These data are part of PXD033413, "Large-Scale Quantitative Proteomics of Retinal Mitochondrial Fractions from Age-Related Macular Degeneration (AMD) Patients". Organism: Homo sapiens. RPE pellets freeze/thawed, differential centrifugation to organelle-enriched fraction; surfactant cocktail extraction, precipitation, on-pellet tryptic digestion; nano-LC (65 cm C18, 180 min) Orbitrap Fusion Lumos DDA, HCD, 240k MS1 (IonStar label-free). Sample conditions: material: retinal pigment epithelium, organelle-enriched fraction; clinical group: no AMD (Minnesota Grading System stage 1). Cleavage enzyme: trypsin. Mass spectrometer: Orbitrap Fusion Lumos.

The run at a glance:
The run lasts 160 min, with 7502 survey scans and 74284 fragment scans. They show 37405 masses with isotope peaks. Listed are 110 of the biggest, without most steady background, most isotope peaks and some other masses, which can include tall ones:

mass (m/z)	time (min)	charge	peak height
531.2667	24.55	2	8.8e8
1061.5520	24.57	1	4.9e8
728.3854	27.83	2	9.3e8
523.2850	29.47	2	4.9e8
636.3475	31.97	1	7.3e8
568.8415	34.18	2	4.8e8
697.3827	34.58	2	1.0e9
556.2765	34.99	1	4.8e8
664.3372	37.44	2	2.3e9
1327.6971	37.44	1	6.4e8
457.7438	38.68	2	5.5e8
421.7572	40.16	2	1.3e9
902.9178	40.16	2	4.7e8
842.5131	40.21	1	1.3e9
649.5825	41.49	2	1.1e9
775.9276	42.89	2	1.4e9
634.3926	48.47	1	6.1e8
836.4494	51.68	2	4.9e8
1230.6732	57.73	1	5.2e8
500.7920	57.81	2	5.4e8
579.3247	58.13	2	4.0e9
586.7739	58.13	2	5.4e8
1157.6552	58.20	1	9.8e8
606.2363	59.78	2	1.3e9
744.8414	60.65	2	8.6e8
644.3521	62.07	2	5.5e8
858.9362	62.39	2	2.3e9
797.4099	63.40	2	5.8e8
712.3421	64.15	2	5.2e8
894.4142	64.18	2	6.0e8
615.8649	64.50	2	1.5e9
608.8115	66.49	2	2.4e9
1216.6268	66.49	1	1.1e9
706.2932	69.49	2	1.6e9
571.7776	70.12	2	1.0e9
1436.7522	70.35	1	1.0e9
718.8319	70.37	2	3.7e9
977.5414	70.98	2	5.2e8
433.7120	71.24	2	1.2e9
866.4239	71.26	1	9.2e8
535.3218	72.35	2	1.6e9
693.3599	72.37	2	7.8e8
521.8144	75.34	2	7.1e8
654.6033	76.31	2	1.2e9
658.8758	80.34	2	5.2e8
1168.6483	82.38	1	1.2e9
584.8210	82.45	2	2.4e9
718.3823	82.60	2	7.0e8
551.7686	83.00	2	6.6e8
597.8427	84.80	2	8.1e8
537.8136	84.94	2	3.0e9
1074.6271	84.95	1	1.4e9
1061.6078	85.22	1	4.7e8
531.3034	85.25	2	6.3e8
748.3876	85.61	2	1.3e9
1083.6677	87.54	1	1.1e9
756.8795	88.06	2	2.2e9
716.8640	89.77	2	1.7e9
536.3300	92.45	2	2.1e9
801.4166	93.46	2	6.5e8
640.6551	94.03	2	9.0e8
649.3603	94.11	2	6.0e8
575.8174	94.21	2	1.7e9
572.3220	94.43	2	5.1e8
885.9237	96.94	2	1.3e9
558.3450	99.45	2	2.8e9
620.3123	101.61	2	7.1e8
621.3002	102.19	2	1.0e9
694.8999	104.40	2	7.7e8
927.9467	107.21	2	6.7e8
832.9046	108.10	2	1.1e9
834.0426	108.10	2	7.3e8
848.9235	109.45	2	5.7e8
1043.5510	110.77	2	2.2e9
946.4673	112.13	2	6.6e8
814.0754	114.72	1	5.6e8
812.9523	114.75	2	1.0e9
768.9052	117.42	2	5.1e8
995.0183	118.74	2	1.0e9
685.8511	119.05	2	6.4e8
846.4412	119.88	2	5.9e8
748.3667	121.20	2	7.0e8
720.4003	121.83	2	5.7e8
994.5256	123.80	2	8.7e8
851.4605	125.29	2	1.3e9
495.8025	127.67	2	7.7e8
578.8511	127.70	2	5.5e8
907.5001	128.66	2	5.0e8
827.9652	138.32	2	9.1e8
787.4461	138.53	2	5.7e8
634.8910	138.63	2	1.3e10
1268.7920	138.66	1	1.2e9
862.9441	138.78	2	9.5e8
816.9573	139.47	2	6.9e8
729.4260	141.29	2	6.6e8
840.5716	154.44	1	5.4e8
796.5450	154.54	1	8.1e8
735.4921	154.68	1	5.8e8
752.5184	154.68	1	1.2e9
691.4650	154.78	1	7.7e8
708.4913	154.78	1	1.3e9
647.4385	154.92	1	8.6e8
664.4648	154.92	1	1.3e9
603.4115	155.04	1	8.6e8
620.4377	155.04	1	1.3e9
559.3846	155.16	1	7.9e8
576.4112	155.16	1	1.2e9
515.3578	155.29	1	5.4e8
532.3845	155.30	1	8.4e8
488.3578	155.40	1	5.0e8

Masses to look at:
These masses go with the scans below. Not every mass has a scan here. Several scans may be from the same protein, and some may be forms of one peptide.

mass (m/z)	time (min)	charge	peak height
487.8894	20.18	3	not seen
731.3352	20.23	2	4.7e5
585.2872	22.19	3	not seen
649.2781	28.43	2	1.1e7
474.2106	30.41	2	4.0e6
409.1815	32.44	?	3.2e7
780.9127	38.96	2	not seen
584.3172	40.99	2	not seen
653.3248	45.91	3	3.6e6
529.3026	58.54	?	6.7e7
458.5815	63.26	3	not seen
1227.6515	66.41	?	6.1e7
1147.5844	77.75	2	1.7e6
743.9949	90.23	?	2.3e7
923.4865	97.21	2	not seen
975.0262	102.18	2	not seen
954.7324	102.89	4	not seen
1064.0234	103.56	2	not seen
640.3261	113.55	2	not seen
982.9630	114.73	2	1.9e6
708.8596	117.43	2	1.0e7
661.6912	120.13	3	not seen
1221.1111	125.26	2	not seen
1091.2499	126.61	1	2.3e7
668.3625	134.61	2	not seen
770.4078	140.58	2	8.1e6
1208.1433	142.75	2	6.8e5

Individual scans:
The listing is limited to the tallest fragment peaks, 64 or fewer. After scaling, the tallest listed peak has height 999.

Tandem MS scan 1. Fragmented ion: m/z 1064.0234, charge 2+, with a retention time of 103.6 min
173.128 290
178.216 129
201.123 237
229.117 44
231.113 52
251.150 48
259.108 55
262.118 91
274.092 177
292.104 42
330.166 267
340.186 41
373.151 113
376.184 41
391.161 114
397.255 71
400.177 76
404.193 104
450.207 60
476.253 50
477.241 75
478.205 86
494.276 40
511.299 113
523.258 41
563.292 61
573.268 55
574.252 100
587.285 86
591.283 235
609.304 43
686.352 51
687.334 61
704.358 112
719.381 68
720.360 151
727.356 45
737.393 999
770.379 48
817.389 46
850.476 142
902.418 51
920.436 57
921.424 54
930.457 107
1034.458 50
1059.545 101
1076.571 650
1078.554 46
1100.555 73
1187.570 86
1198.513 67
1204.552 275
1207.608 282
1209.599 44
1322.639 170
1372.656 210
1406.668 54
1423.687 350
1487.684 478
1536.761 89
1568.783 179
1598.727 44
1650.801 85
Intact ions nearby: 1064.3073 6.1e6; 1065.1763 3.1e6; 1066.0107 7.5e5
Candidate sequences: {"TVEFNLTDMPEIPENHLK": "99%"}
Identified fragments: a2+ = 173.13 | b2+ = 201.12 | VE internal = 229.12 | HL internal = 251.15 | FN internal = 262.12 | b3+ = 330.17 | PEI internal = 340.19 | EFN-H2O internal = 373.15 | VEF internal = 376.18 | EFN internal = 391.16 | y3+ = 397.26 | FNLT internal = 476.25 | PENH internal = 478.21 | y4-NH3+ = 494.28 | y4+ = 511.30 | b5-H2O+ = 573.27 | b5-NH3+ = 574.25 | b5+ = 591.28 | b6-H2O+ = 686.35 | b6-NH3+ = 687.33 | b6+ = 704.36 | y6-H2O+ = 719.38 | y6-NH3+ = 720.36 | y6+ = 737.39 | y14-NH3++ = 817.39 | y7+ = 850.48 | b8-H2O+ = 902.42 | b8+ = 920.44 | b9-NH3+ = 1034.46 | y9-NH3+ = 1059.55 | y9+ = 1076.57 | y10+ = 1207.61 | y11+ = 1322.64 | b12-H2O+ = 1372.66 | y12-NH3+ = 1406.67 | y12+ = 1423.69 | y13+ = 1536.76 | b14-H2O+ = 1598.73 | y14+ = 1650.80

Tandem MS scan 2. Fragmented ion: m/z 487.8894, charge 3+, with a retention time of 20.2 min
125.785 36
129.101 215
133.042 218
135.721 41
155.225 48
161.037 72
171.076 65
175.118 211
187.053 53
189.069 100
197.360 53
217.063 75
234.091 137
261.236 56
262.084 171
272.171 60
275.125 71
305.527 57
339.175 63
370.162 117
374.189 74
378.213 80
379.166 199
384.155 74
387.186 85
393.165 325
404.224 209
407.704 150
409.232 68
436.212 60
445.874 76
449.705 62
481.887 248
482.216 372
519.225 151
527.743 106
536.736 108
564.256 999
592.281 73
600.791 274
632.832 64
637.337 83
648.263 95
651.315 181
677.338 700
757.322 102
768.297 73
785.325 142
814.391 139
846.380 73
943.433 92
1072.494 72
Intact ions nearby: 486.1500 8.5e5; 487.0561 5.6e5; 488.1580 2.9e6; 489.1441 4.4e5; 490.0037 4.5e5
Candidate sequences: {"C(+57.02)TKEEHLC(+57.02)TQR": "99%"}
Identified fragments: a1+ = 133.04 | y1+ = 175.12 | a2+ = 234.09 | b2+ = 262.08 | y5++ = 339.18 | b6-H2O++ = 384.16 | KEE internal = 387.19 | b6++ = 393.17 | y3+ = 404.22 | y6++ = 407.70 | b7++ = 449.71 | parent-H2O+++ = 481.89 | parent-NH3+++ = 482.22 | b4+ = 519.23 | y8-H2O++ = 527.74 | y8++ = 536.74 | y4+ = 564.26 | y9-NH3++ = 592.28 | y9++ = 600.79 | b5+ = 648.26 | y10++ = 651.32 | y5+ = 677.34 | a6+ = 757.32 | b6-NH3+ = 768.30 | b6+ = 785.33 | y6+ = 814.39 | y7+ = 943.43 | y8+ = 1072.49

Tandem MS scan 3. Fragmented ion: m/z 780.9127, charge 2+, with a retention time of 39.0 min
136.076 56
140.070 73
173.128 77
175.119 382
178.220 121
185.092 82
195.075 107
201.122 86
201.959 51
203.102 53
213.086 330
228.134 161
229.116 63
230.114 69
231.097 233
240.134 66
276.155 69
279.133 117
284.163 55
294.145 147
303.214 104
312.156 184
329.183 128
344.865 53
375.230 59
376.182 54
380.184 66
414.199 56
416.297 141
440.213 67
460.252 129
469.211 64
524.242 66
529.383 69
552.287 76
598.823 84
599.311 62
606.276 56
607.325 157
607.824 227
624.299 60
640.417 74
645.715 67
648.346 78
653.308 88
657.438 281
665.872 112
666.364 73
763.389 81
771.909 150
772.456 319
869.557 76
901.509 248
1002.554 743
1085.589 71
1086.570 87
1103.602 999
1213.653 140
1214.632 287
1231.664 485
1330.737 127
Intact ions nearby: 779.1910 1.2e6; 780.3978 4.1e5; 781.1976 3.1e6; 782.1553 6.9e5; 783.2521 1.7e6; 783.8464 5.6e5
Candidate sequences: {"ETVQTTEDQILKR": "99%"}
Identified fragments: TV-CO internal = 173.13 | y1+ = 175.12 | TV internal = 201.12 | a2+ = 203.10 | b2-H2O+ = 213.09 | VQ internal = 228.13 | QT internal = 230.11 | b2+ = 231.10 | y2+ = 303.21 | b3-H2O+ = 312.16 | TVQ internal = 329.18 | y3+ = 416.30 | b4-H2O+ = 440.21 | y4+ = 529.38 | y10-H2O++ = 607.33 | y10-NH3++ = 607.82 | y5-NH3+ = 640.42 | y5+ = 657.44 | y11++ = 665.87 | parent-H2O++ = 771.91 | y6+ = 772.46 | y7+ = 901.51 | y8+ = 1002.55 | y9-H2O+ = 1085.59 | y9-NH3+ = 1086.57 | y9+ = 1103.60 | y10-H2O+ = 1213.65 | y10-NH3+ = 1214.63 | y10+ = 1231.66 | y11+ = 1330.74

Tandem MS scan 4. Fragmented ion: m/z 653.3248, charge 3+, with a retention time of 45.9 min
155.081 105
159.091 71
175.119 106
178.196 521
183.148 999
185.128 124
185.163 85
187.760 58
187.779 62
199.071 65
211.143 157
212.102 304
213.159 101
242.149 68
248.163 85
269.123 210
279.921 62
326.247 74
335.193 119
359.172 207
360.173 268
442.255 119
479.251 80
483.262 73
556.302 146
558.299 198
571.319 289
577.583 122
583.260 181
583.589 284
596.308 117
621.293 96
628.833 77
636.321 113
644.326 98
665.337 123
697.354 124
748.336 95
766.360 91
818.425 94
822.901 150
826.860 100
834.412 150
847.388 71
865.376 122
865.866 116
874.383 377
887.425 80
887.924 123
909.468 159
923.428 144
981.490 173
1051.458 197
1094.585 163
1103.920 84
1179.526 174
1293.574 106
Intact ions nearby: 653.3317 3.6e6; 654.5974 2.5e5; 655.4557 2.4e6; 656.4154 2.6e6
Candidate sequences: {"IAELC(+57.02)DDPKERDDILR": "90%"}
Identified fragments: y1+ = 175.12 | b2+ = 185.13 | y9++ = 571.32 | y10++ = 628.83 | y12++ = 766.36 | y13++ = 822.90 | y14++ = 887.43 | y14++ isotope = 887.92

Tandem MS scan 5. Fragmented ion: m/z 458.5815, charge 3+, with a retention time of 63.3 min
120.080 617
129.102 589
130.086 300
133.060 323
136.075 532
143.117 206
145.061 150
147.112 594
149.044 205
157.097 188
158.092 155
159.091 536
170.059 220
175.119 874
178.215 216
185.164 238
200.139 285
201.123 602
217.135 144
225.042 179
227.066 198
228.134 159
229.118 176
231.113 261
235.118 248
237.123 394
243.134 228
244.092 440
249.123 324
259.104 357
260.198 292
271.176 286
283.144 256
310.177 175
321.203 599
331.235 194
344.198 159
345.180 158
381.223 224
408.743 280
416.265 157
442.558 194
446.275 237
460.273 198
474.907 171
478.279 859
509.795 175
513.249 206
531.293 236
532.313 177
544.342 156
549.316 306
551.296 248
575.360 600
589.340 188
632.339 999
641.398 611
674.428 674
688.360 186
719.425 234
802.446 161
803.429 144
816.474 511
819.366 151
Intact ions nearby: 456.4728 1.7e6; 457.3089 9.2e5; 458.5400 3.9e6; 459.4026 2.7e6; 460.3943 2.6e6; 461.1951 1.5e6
Candidate sequences: {"SGNLWPGLAPPHK": "99%"}
Identified fragments: y1-H2O+ = 129.10 | y1-NH3+ = 130.09 | b2+ = 145.06 | y1+ = 147.11 | imm(W) = 159.09 | a3+ = 231.11 | b3+ = 259.10 | y3+ = 381.22 | y8++ = 408.74 | y4+ = 478.28 | y5+ = 549.32 | y7+ = 719.43 | y8+ = 816.47

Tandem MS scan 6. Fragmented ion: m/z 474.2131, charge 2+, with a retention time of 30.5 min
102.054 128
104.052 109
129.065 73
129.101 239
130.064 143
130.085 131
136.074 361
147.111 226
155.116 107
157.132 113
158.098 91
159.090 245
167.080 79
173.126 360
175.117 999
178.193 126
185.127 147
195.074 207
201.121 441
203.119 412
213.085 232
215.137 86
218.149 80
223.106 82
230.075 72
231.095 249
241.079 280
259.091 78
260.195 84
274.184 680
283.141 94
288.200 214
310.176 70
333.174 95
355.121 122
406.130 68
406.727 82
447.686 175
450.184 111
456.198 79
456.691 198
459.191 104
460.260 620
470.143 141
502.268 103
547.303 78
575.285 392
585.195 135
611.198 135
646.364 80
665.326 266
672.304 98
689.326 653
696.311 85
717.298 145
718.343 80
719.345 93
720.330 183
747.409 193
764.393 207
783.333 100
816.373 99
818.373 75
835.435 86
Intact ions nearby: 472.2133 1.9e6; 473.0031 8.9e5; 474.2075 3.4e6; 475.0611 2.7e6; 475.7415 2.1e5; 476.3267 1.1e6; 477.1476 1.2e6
Candidate sequences: {"EENDWVR": "99%"}
Identified fragments: a1+ = 102.05 | imm(W) = 159.09 | y1+ = 175.12 | a2+ = 231.10 | b2-H2O+ = 241.08 | b2+ = 259.09 | y2+ = 274.18 | b3-H2O+ = 355.12 | y3+ = 460.26 | b4-H2O+ = 470.14 | y4+ = 575.29 | y5-NH3+ = 672.30 | y5+ = 689.33 | y6+ = 818.37

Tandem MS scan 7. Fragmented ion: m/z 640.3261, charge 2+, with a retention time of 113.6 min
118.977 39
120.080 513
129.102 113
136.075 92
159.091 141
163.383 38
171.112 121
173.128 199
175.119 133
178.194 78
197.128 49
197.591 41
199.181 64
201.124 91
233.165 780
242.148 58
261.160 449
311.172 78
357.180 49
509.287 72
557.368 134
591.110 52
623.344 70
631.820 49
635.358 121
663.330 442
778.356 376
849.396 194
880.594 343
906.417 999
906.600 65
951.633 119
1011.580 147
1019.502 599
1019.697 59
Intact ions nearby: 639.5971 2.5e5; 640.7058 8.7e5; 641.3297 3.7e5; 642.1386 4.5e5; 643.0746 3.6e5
Candidate sequences: {"FLLGADGGC(+57.02)ITR": "99%"}
Identified fragments: imm(F) = 120.08 | LG internal = 171.11 | y1+ = 175.12 | a2+ = 233.17 | b2+ = 261.16 | LGAD internal = 357.18 | parent-NH3++ = 631.82 | y6+ = 663.33 | y7+ = 778.36 | y8+ = 849.40 | y9+ = 906.42 | y10+ = 1019.50

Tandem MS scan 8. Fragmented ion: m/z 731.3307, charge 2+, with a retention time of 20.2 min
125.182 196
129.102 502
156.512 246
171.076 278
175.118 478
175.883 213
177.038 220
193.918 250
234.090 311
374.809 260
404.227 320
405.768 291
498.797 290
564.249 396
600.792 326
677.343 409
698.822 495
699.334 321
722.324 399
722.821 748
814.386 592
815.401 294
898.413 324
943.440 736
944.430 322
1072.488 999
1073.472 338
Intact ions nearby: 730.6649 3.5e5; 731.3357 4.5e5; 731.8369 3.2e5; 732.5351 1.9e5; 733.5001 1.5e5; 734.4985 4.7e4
Same neutral mass as scan 2, in a different charge state and at about the same time. Recurring here: scan 2's y1+, y3+, y4+, y5+, y6+, y7+, y8+ and y9++.
Candidate sequences: {"C(+57.02)TKEEHLC(+57.02)TQR": "99%"}
Identified fragments: y1+ = 175.12 | a2+ = 234.09 | y3+ = 404.23 | y4+ = 564.25 | y9++ = 600.79 | y5+ = 677.34 | parent-H2O++ = 722.32 | parent-NH3++ = 722.82 | y6+ = 814.39 | b7+ = 898.41 | y7+ = 943.44 | y8+ = 1072.49

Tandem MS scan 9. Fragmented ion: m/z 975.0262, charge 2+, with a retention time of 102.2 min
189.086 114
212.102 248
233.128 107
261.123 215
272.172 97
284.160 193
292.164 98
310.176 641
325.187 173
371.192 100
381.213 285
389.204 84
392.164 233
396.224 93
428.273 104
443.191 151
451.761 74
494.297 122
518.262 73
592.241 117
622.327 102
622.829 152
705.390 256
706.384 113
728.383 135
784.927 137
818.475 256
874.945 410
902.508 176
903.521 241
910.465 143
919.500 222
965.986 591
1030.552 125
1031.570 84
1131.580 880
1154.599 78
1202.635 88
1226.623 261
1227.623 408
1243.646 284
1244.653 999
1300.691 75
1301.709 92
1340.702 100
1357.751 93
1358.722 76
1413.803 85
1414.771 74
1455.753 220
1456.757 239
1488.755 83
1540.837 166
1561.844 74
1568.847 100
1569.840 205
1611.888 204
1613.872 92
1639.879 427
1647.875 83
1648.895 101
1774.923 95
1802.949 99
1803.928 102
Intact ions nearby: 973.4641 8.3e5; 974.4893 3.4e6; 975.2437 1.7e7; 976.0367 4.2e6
Candidate sequences: {"TSLSFLNRPDLPNLAYK": "99%"}
Identified fragments: b2+ = 189.09 | PN internal = 212.10 | b3-H2O+ = 284.16 | y2-H2O+ = 292.16 | y2+ = 310.18 | LPN internal = 325.19 | b4-H2O+ = 371.19 | y3+ = 381.21 | b4+ = 389.20 | PNLA internal = 396.22 | y4+ = 494.30 | b5-H2O+ = 518.26 | b11++ = 622.83 | y6+ = 705.39 | b13++ = 728.38 | b14++ = 784.93 | y7+ = 818.48 | b8+ = 919.50 | y9+ = 1030.55 | b10+ = 1131.58 | b11-NH3+ = 1227.62 | b11+ = 1244.65 | y11+ = 1300.69 | y12+ = 1413.80 | b13+ = 1455.75 | b13+ isotope = 1456.76 | a14+ = 1540.84 | b14+ = 1568.85 | a15+ = 1611.89 | b15+ = 1639.88 | y14+ = 1647.88 | b16+ = 1802.95

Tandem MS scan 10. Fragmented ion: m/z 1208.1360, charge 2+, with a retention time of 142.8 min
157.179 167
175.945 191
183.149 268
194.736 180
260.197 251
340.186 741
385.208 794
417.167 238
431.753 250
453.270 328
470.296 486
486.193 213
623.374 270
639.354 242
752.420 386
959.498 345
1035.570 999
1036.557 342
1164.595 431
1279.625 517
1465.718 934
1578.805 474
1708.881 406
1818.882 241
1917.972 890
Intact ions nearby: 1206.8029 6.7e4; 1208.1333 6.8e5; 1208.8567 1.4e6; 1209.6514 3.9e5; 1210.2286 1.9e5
Candidate sequences: {"VDLGIPLELWDEPSVEVTYLK": "99%"}
Identified fragments: y2+ = 260.20 | PLE internal = 340.19 | b4+ = 385.21 | IPLE internal = 453.27 | y5+ = 623.37 | y6+ = 752.42 | y16++ = 959.50 | y9+ = 1035.57 | y11+ = 1279.63 | y12+ = 1465.72 | y13+ = 1578.81 | y16+ = 1917.97

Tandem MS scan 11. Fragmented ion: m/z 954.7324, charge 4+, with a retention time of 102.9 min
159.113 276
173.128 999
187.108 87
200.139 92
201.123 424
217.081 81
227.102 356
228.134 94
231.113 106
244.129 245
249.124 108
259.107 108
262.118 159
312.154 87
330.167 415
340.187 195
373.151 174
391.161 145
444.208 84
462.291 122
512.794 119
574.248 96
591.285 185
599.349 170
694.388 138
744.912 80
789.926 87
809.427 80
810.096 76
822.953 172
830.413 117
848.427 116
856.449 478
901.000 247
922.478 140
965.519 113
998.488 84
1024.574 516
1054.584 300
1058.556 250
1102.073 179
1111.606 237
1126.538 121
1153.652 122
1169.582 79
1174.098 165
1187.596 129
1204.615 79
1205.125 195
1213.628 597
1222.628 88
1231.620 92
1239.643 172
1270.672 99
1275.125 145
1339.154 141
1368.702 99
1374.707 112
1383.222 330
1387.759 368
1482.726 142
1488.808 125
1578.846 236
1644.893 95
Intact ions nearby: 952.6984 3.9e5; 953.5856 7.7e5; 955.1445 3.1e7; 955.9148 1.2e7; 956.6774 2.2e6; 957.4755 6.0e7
Candidate sequences: {"TVEFNLTDMPEIPENHLKEPLEQSPTNIHTTLK": "90%"}
Identified fragments: a2+ = 173.13 | NL-CO internal = 200.14 | b2+ = 201.12 | TD internal = 217.08 | PE internal = 227.10 | NL internal = 228.13 | FN internal = 262.12 | b3-H2O+ = 312.15 | b3+ = 330.17 | PEI internal = 340.19 | EFN-H2O internal = 373.15 | EFN internal = 391.16 | NLTD internal = 444.21 | y4+ = 462.29 | y9++ = 512.79 | b5-NH3+ = 574.25 | PENHL internal = 591.29 | y5+ = 599.35 | y14++ = 789.93 | y21+++ = 809.43 | y24+++ = 922.48 | y9+ = 1024.57 | y10+ = 1111.61 | y21-NH3++ = 1205.13 | y21++ = 1213.63 | y11-NH3+ = 1222.63 | y12+ = 1368.70 | y24-NH3++ = 1374.71 | y24++ = 1383.22 | y14+ = 1578.85
Another precursor seems to contribute: SVGASDGSSWEGVGVTPHVVVPAEEALAR [z=3] - b2+ = 187.11 | b3+ = 244.13 | y8+ = 856.45 | y10+ = 1054.58 | y11+ = 1153.65 | y13+ = 1387.76 | y14+ = 1488.81 | y16+ = 1644.89

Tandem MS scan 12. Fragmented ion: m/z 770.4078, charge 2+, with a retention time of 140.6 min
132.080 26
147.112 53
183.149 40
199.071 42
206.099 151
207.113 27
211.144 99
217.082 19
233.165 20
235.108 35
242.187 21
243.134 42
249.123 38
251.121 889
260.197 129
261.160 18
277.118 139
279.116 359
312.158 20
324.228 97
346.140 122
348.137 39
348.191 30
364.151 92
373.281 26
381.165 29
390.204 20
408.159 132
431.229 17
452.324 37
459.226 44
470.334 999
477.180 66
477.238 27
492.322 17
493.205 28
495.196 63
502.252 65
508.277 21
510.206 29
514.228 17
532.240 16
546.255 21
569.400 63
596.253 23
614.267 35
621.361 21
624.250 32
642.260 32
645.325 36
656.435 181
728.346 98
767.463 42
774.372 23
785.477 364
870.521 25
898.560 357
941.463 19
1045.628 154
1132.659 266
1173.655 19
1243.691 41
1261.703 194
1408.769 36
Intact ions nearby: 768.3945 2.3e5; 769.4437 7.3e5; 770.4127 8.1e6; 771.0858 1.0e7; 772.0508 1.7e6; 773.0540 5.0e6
Candidate sequences: {"MFESFIESVPLLK": "99%"}
Identified fragments: y1+ = 147.11 | PL-CO internal = 183.15 | ES-H2O internal = 199.07 | SF-CO internal = 207.11 | PL internal = 211.14 | ES internal = 217.08 | FI-CO internal = 233.17 | SF internal = 235.11 | y2-H2O+ = 242.19 | IE internal = 243.13 | FE-CO internal = 249.12 | a2+ = 251.12 | y2+ = 260.20 | FI internal = 261.16 | FE internal = 277.12 | b2+ = 279.12 | PLL internal = 324.23 | FES-H2O internal = 346.14 | SFI internal = 348.19 | FES internal = 364.15 | y3+ = 373.28 | FIE internal = 390.20 | b3+ = 408.16 | y4-H2O+ = 452.32 | y4+ = 470.33 | b4-H2O+ = 477.18 | ESFI internal = 477.24 | b4+ = 495.20 | y5+ = 569.40 | a5+ = 614.27 | b5-H2O+ = 624.25 | b5+ = 642.26 | y6+ = 656.44 | y7-H2O+ = 767.46 | y7+ = 785.48 | y8+ = 898.56 | y9+ = 1045.63 | y10+ = 1132.66 | y11-H2O+ = 1243.69 | y11+ = 1261.70 | y12+ = 1408.77

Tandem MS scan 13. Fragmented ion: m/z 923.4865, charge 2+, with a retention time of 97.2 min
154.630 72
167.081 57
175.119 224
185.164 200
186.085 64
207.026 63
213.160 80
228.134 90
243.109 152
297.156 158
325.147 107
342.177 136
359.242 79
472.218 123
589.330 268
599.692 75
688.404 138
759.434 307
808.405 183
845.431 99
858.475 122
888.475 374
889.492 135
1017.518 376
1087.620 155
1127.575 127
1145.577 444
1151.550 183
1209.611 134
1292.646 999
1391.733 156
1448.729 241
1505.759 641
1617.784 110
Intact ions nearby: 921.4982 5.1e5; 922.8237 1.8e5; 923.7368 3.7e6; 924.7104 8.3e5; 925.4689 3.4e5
Candidate sequences: {"LVQGGVFQEEAVTEALR": "99%"}
Identified fragments: y1+ = 175.12 | a2+ = 185.16 | QG internal = 186.09 | b2+ = 213.16 | VQ internal = 228.13 | QGG internal = 243.11 | VQGG internal = 342.18 | y3+ = 359.24 | y5+ = 589.33 | y6+ = 688.40 | y7+ = 759.43 | y15-H2O++ = 808.41 | y8+ = 888.48 | y9+ = 1017.52 | y10-H2O+ = 1127.58 | y10+ = 1145.58 | y11+ = 1292.65 | y12+ = 1391.73 | y13+ = 1448.73 | y14+ = 1505.76

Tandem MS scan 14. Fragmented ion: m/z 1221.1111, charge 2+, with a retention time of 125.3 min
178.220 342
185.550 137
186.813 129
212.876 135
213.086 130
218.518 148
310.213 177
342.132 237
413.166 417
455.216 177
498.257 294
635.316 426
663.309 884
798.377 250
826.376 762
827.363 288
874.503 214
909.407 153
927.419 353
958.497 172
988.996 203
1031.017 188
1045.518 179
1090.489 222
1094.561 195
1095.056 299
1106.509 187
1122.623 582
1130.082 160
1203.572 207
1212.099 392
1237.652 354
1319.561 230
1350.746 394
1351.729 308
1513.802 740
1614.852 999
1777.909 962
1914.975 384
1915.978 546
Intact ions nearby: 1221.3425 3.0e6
Candidate sequences: not identified

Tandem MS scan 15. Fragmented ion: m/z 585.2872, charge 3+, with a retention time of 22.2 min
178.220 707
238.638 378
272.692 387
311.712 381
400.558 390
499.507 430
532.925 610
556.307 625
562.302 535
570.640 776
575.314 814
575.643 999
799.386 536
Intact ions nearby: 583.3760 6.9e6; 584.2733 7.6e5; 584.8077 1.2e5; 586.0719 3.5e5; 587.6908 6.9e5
Candidate sequences: no reliable match

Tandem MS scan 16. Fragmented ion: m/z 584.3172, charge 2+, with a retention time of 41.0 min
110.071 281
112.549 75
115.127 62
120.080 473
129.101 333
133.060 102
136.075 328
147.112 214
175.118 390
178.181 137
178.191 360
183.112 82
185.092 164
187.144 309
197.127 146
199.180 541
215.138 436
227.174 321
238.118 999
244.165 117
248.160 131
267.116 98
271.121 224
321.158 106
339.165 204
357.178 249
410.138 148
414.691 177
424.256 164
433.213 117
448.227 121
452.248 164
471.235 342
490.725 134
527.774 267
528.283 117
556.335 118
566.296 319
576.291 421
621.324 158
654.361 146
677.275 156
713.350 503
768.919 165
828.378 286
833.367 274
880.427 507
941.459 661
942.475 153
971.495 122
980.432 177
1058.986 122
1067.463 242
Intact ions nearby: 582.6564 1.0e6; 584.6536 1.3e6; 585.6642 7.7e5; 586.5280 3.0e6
Candidate sequences: {"LLLDHQC(+57.02)LR": "99%"}
Identified fragments: imm(H) = 110.07 | y1+ = 175.12 | a2+ = 199.18 | b2+ = 227.17 | y5++ = 357.18 | y6++ = 414.69 | y3+ = 448.23 | y7++ = 471.24 | y8++ = 527.77 | y4+ = 576.29 | y5+ = 713.35 | y6+ = 828.38 | b7+ = 880.43 | y7+ = 941.46

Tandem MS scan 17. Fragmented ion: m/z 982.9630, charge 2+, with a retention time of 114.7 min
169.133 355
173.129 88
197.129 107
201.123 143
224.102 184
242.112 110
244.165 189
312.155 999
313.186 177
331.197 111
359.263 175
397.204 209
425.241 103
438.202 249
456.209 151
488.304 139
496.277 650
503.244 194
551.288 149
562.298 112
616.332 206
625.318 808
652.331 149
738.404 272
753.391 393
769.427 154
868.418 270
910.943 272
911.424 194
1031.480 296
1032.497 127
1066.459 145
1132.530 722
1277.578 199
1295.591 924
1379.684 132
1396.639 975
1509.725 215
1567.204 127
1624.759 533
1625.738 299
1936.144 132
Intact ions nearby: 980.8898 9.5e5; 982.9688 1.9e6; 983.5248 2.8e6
Candidate sequences: {"GSPVDLTYTYDHLGDSPK": "99%"}
Identified fragments: PV-CO internal = 169.13 | PV internal = 197.13 | b3-H2O+ = 224.10 | b3+ = 242.11 | y2+ = 244.17 | PVD internal = 312.16 | y3-H2O+ = 313.19 | y3+ = 331.20 | PVDL internal = 425.24 | b5-H2O+ = 438.20 | b5+ = 456.21 | y5+ = 503.24 | b6-H2O+ = 551.29 | y6+ = 616.33 | b7-H2O+ = 652.33 | y7+ = 753.39 | y8+ = 868.42 | y16++ = 910.94 | y9+ = 1031.48 | y10+ = 1132.53 | y11-H2O+ = 1277.58 | y11+ = 1295.59 | y12+ = 1396.64 | y13+ = 1509.73 | y14+ = 1624.76

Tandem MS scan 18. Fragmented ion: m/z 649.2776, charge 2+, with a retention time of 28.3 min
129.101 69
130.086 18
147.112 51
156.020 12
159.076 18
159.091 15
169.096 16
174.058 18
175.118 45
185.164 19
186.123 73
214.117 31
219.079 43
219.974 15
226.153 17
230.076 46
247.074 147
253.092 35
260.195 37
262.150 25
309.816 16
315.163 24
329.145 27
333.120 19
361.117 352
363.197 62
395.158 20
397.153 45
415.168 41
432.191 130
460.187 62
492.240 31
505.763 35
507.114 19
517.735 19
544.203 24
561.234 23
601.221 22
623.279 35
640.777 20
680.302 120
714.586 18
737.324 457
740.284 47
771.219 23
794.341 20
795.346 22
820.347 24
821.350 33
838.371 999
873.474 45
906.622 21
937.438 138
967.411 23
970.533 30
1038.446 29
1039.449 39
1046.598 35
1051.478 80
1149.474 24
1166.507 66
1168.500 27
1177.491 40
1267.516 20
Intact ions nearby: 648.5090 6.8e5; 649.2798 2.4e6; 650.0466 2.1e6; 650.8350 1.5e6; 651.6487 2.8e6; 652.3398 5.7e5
Candidate sequences: {"MDNVTGGMETSR": "99%"}
Identified fragments: TG internal = 159.08 | y1+ = 175.12 | NV-CO internal = 186.12 | NV internal = 214.12 | a2+ = 219.08 | DN internal = 230.08 | b2+ = 247.07 | y2+ = 262.15 | NVT internal = 315.16 | DNV internal = 329.15 | a3+ = 333.12 | b3+ = 361.12 | y3+ = 363.20 | a4+ = 432.19 | b4+ = 460.19 | y4+ = 492.24 | y10-NH3++ = 517.74 | b5-NH3+ = 544.20 | b5+ = 561.23 | b6-NH3+ = 601.22 | y5+ = 623.28 | y6+ = 680.30 | y7+ = 737.32 | y8-NH3+ = 821.35 | y8+ = 838.37 | y9+ = 937.44 | y10+ = 1051.48 | y11-NH3+ = 1149.47 | y11+ = 1166.51

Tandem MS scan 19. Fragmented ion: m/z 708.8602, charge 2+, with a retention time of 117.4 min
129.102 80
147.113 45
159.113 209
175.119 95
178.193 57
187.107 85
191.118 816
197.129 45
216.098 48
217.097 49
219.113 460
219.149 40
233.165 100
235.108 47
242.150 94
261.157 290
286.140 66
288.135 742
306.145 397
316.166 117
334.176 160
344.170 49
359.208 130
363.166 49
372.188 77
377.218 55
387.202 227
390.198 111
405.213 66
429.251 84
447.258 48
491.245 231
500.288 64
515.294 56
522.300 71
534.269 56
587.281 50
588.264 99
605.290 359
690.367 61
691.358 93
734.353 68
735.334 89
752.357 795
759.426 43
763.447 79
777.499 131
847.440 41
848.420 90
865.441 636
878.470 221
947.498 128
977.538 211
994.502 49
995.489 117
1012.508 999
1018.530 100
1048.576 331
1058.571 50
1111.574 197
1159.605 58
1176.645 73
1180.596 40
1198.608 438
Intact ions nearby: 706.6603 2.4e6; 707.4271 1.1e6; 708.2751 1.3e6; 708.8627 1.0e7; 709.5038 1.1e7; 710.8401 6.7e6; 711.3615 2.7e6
Candidate sequences: {"AFSVFLFNTENK": "99%"}
Identified fragments: y1-H2O+ = 129.10 | y1+ = 147.11 | SV-CO internal = 159.11 | SV internal = 187.11 | a2+ = 191.12 | NT internal = 216.10 | FS-H2O internal = 217.10 | b2+ = 219.11 | FS internal = 235.11 | y2+ = 261.16 | b3-H2O+ = 288.14 | b3+ = 306.15 | FSV-H2O internal = 316.17 | FSV internal = 334.18 | FNT internal = 363.17 | y3-H2O+ = 372.19 | a4+ = 377.22 | b4-H2O+ = 387.20 | y3+ = 390.20 | b4+ = 405.21 | SVFL internal = 447.26 | y4+ = 491.25 | b5-H2O+ = 534.27 | y5-H2O+ = 587.28 | y5-NH3+ = 588.26 | y5+ = 605.29 | y6-H2O+ = 734.35 | y6-NH3+ = 735.33 | y6+ = 752.36 | y7-NH3+ = 848.42 | y7+ = 865.44 | y8-H2O+ = 994.50 | y8-NH3+ = 995.49 | y8+ = 1012.51 | y9+ = 1111.57 | y10-H2O+ = 1180.60 | y10+ = 1198.61

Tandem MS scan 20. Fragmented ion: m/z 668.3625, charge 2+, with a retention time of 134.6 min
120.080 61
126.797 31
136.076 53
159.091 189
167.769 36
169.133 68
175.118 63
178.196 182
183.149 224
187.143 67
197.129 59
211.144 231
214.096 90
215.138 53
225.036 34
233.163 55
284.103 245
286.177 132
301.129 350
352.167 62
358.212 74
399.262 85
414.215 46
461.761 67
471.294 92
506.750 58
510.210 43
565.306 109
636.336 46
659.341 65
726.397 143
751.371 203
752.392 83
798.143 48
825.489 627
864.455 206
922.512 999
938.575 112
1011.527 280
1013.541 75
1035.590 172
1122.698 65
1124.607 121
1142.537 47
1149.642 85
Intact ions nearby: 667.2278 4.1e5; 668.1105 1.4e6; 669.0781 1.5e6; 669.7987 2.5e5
Candidate sequences: {"WNLPVYFQIR": "99%"}
Identified fragments: imm(F) = 120.08 | imm(Y) = 136.08 | imm(W) = 159.09 | y1+ = 175.12 | b2-NH3+ = 284.10 | b2+ = 301.13 | b3+ = 414.22 | y7++ = 461.76 | y5+ = 726.40 | y7+ = 922.51 | y8+ = 1035.59 | y9+ = 1149.64
Another precursor seems to contribute: LPIFIADAFTAR [z=2] - b2+ = 211.14 | b4+ = 471.29 | y5+ = 565.31 | y7+ = 751.37 | y8+ = 864.46 | y9+ = 1011.53 | y10+ = 1124.61

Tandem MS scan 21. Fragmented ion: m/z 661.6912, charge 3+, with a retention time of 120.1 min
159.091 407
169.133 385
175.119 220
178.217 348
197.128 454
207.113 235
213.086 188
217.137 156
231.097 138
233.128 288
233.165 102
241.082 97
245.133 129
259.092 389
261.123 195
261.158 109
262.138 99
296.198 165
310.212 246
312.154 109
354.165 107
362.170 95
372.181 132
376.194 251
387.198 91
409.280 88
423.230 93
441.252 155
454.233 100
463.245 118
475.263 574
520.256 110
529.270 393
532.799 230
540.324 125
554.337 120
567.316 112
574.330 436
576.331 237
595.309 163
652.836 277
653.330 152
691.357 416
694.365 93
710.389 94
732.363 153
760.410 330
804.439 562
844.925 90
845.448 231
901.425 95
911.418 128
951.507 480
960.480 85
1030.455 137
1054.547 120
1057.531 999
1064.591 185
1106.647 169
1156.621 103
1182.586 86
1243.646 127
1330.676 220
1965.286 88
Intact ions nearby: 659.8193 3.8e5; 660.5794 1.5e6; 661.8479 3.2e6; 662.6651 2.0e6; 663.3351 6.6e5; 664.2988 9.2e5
Candidate sequences: {"VPVIMLSSVPDLHGYIDK": "99%"}
Identified fragments: a2+ = 169.13 | b2+ = 197.13 | y2+ = 262.14 | b3+ = 296.20 | PVI internal = 310.21 | VPD internal = 312.15 | b4+ = 409.28 | y7++ = 423.23 | PVIM internal = 441.25 | y9-H2O++ = 520.26 | y9++ = 529.27 | b5+ = 540.32 | PVIML internal = 554.34 | y5+ = 595.31 | y6+ = 732.36 | y7+ = 845.45 | y8+ = 960.48 | y9+ = 1057.53 | y10+ = 1156.62 | y11+ = 1243.65 | y12+ = 1330.68
Another precursor seems to contribute: AYPDVAALSDGYWVVSNR [z=3] - y1+ = 175.12 | y3+ = 376.19 | y4+ = 475.26 | y5+ = 574.33 | y6+ = 760.41

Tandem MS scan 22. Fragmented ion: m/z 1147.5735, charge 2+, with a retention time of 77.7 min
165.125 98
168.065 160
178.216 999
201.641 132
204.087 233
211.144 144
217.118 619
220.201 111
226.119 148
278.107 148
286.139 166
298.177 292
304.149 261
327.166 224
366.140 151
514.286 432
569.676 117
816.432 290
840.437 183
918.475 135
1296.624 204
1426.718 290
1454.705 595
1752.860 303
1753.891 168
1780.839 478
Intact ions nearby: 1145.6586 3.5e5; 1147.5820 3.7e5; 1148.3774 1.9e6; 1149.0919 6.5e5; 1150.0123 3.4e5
Candidate sequences: {"SAPLYQRPGYYSAPQTPLSPT": "90%"}
Identified fragments: PL internal = 211.14 | y2+ = 217.12 | PQ internal = 226.12 | y3-H2O+ = 286.14 | PLS internal = 298.18 | y3+ = 304.15 | PQT internal = 327.17 | y5+ = 514.29 | b7+ = 816.43 | y8+ = 840.44 | b11+ = 1296.62 | b13+ = 1454.71 | a16+ = 1752.86 | b16+ = 1780.84

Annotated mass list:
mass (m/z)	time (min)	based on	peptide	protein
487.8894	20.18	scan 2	C(+57.02)TKEEHLC(+57.02)TQR	TPM3
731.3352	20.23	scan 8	C(+57.02)TKEEHLC(+57.02)TQR	TPM3
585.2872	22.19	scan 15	no label	-
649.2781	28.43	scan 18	MDNVTGGMETSR	COLEC12
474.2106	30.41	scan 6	EENDWVR	CNPY3
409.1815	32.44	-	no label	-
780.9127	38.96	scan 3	ETVQTTEDQILKR	VCL
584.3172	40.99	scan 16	LLLDHQC(+57.02)LR	HERPUD1
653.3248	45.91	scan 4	IAELC(+57.02)DDPKERDDILR	VCL
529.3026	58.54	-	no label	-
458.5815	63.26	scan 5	SGNLWPGLAPPHK	USP33
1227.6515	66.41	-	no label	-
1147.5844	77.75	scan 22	SAPLYQRPGYYSAPQTPLSPT	BEST1
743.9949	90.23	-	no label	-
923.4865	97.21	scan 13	LVQGGVFQEEAVTEALR	OPLAH
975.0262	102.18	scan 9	TSLSFLNRPDLPNLAYK	ABHD10
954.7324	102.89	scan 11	TVEFNLTDMPEIPENHLKEPLEQSPTNIHTTLK	BEST1
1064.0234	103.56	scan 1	TVEFNLTDMPEIPENHLK	BEST1
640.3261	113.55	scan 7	FLLGADGGC(+57.02)ITR	NDUFS1
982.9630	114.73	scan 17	GSPVDLTYTYDHLGDSPK	NDUFS1
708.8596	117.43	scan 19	AFSVFLFNTENK	IDI1
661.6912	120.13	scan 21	VPVIMLSSVPDLHGYIDK	MCF2L
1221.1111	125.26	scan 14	no label	-
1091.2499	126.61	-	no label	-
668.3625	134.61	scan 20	WNLPVYFQIR	COG2
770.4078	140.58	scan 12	MFESFIESVPLLK	PRKAR2A
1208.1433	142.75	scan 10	VDLGIPLELWDEPSVEVTYLK	CNPY4

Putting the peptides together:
- Scans 1, 11 and 22: 3 peptides of Bestrophin-1 (BEST1, O76090). These scans cover residues 455-475 and 536-568 of its 585 residues.
- Scans 3 and 4: 2 peptides of Vinculin (VCL, P18206). These scans cover residues 60-72 and 418-433 of its 1134 residues.
- Scans 7 and 17: 2 peptides of NADH-ubiquinone oxidoreductase 75 kDa subunit, mitochondrial (NDUFS1, P28331). These scans cover residues 433-450 and 546-557 of its 727 residues.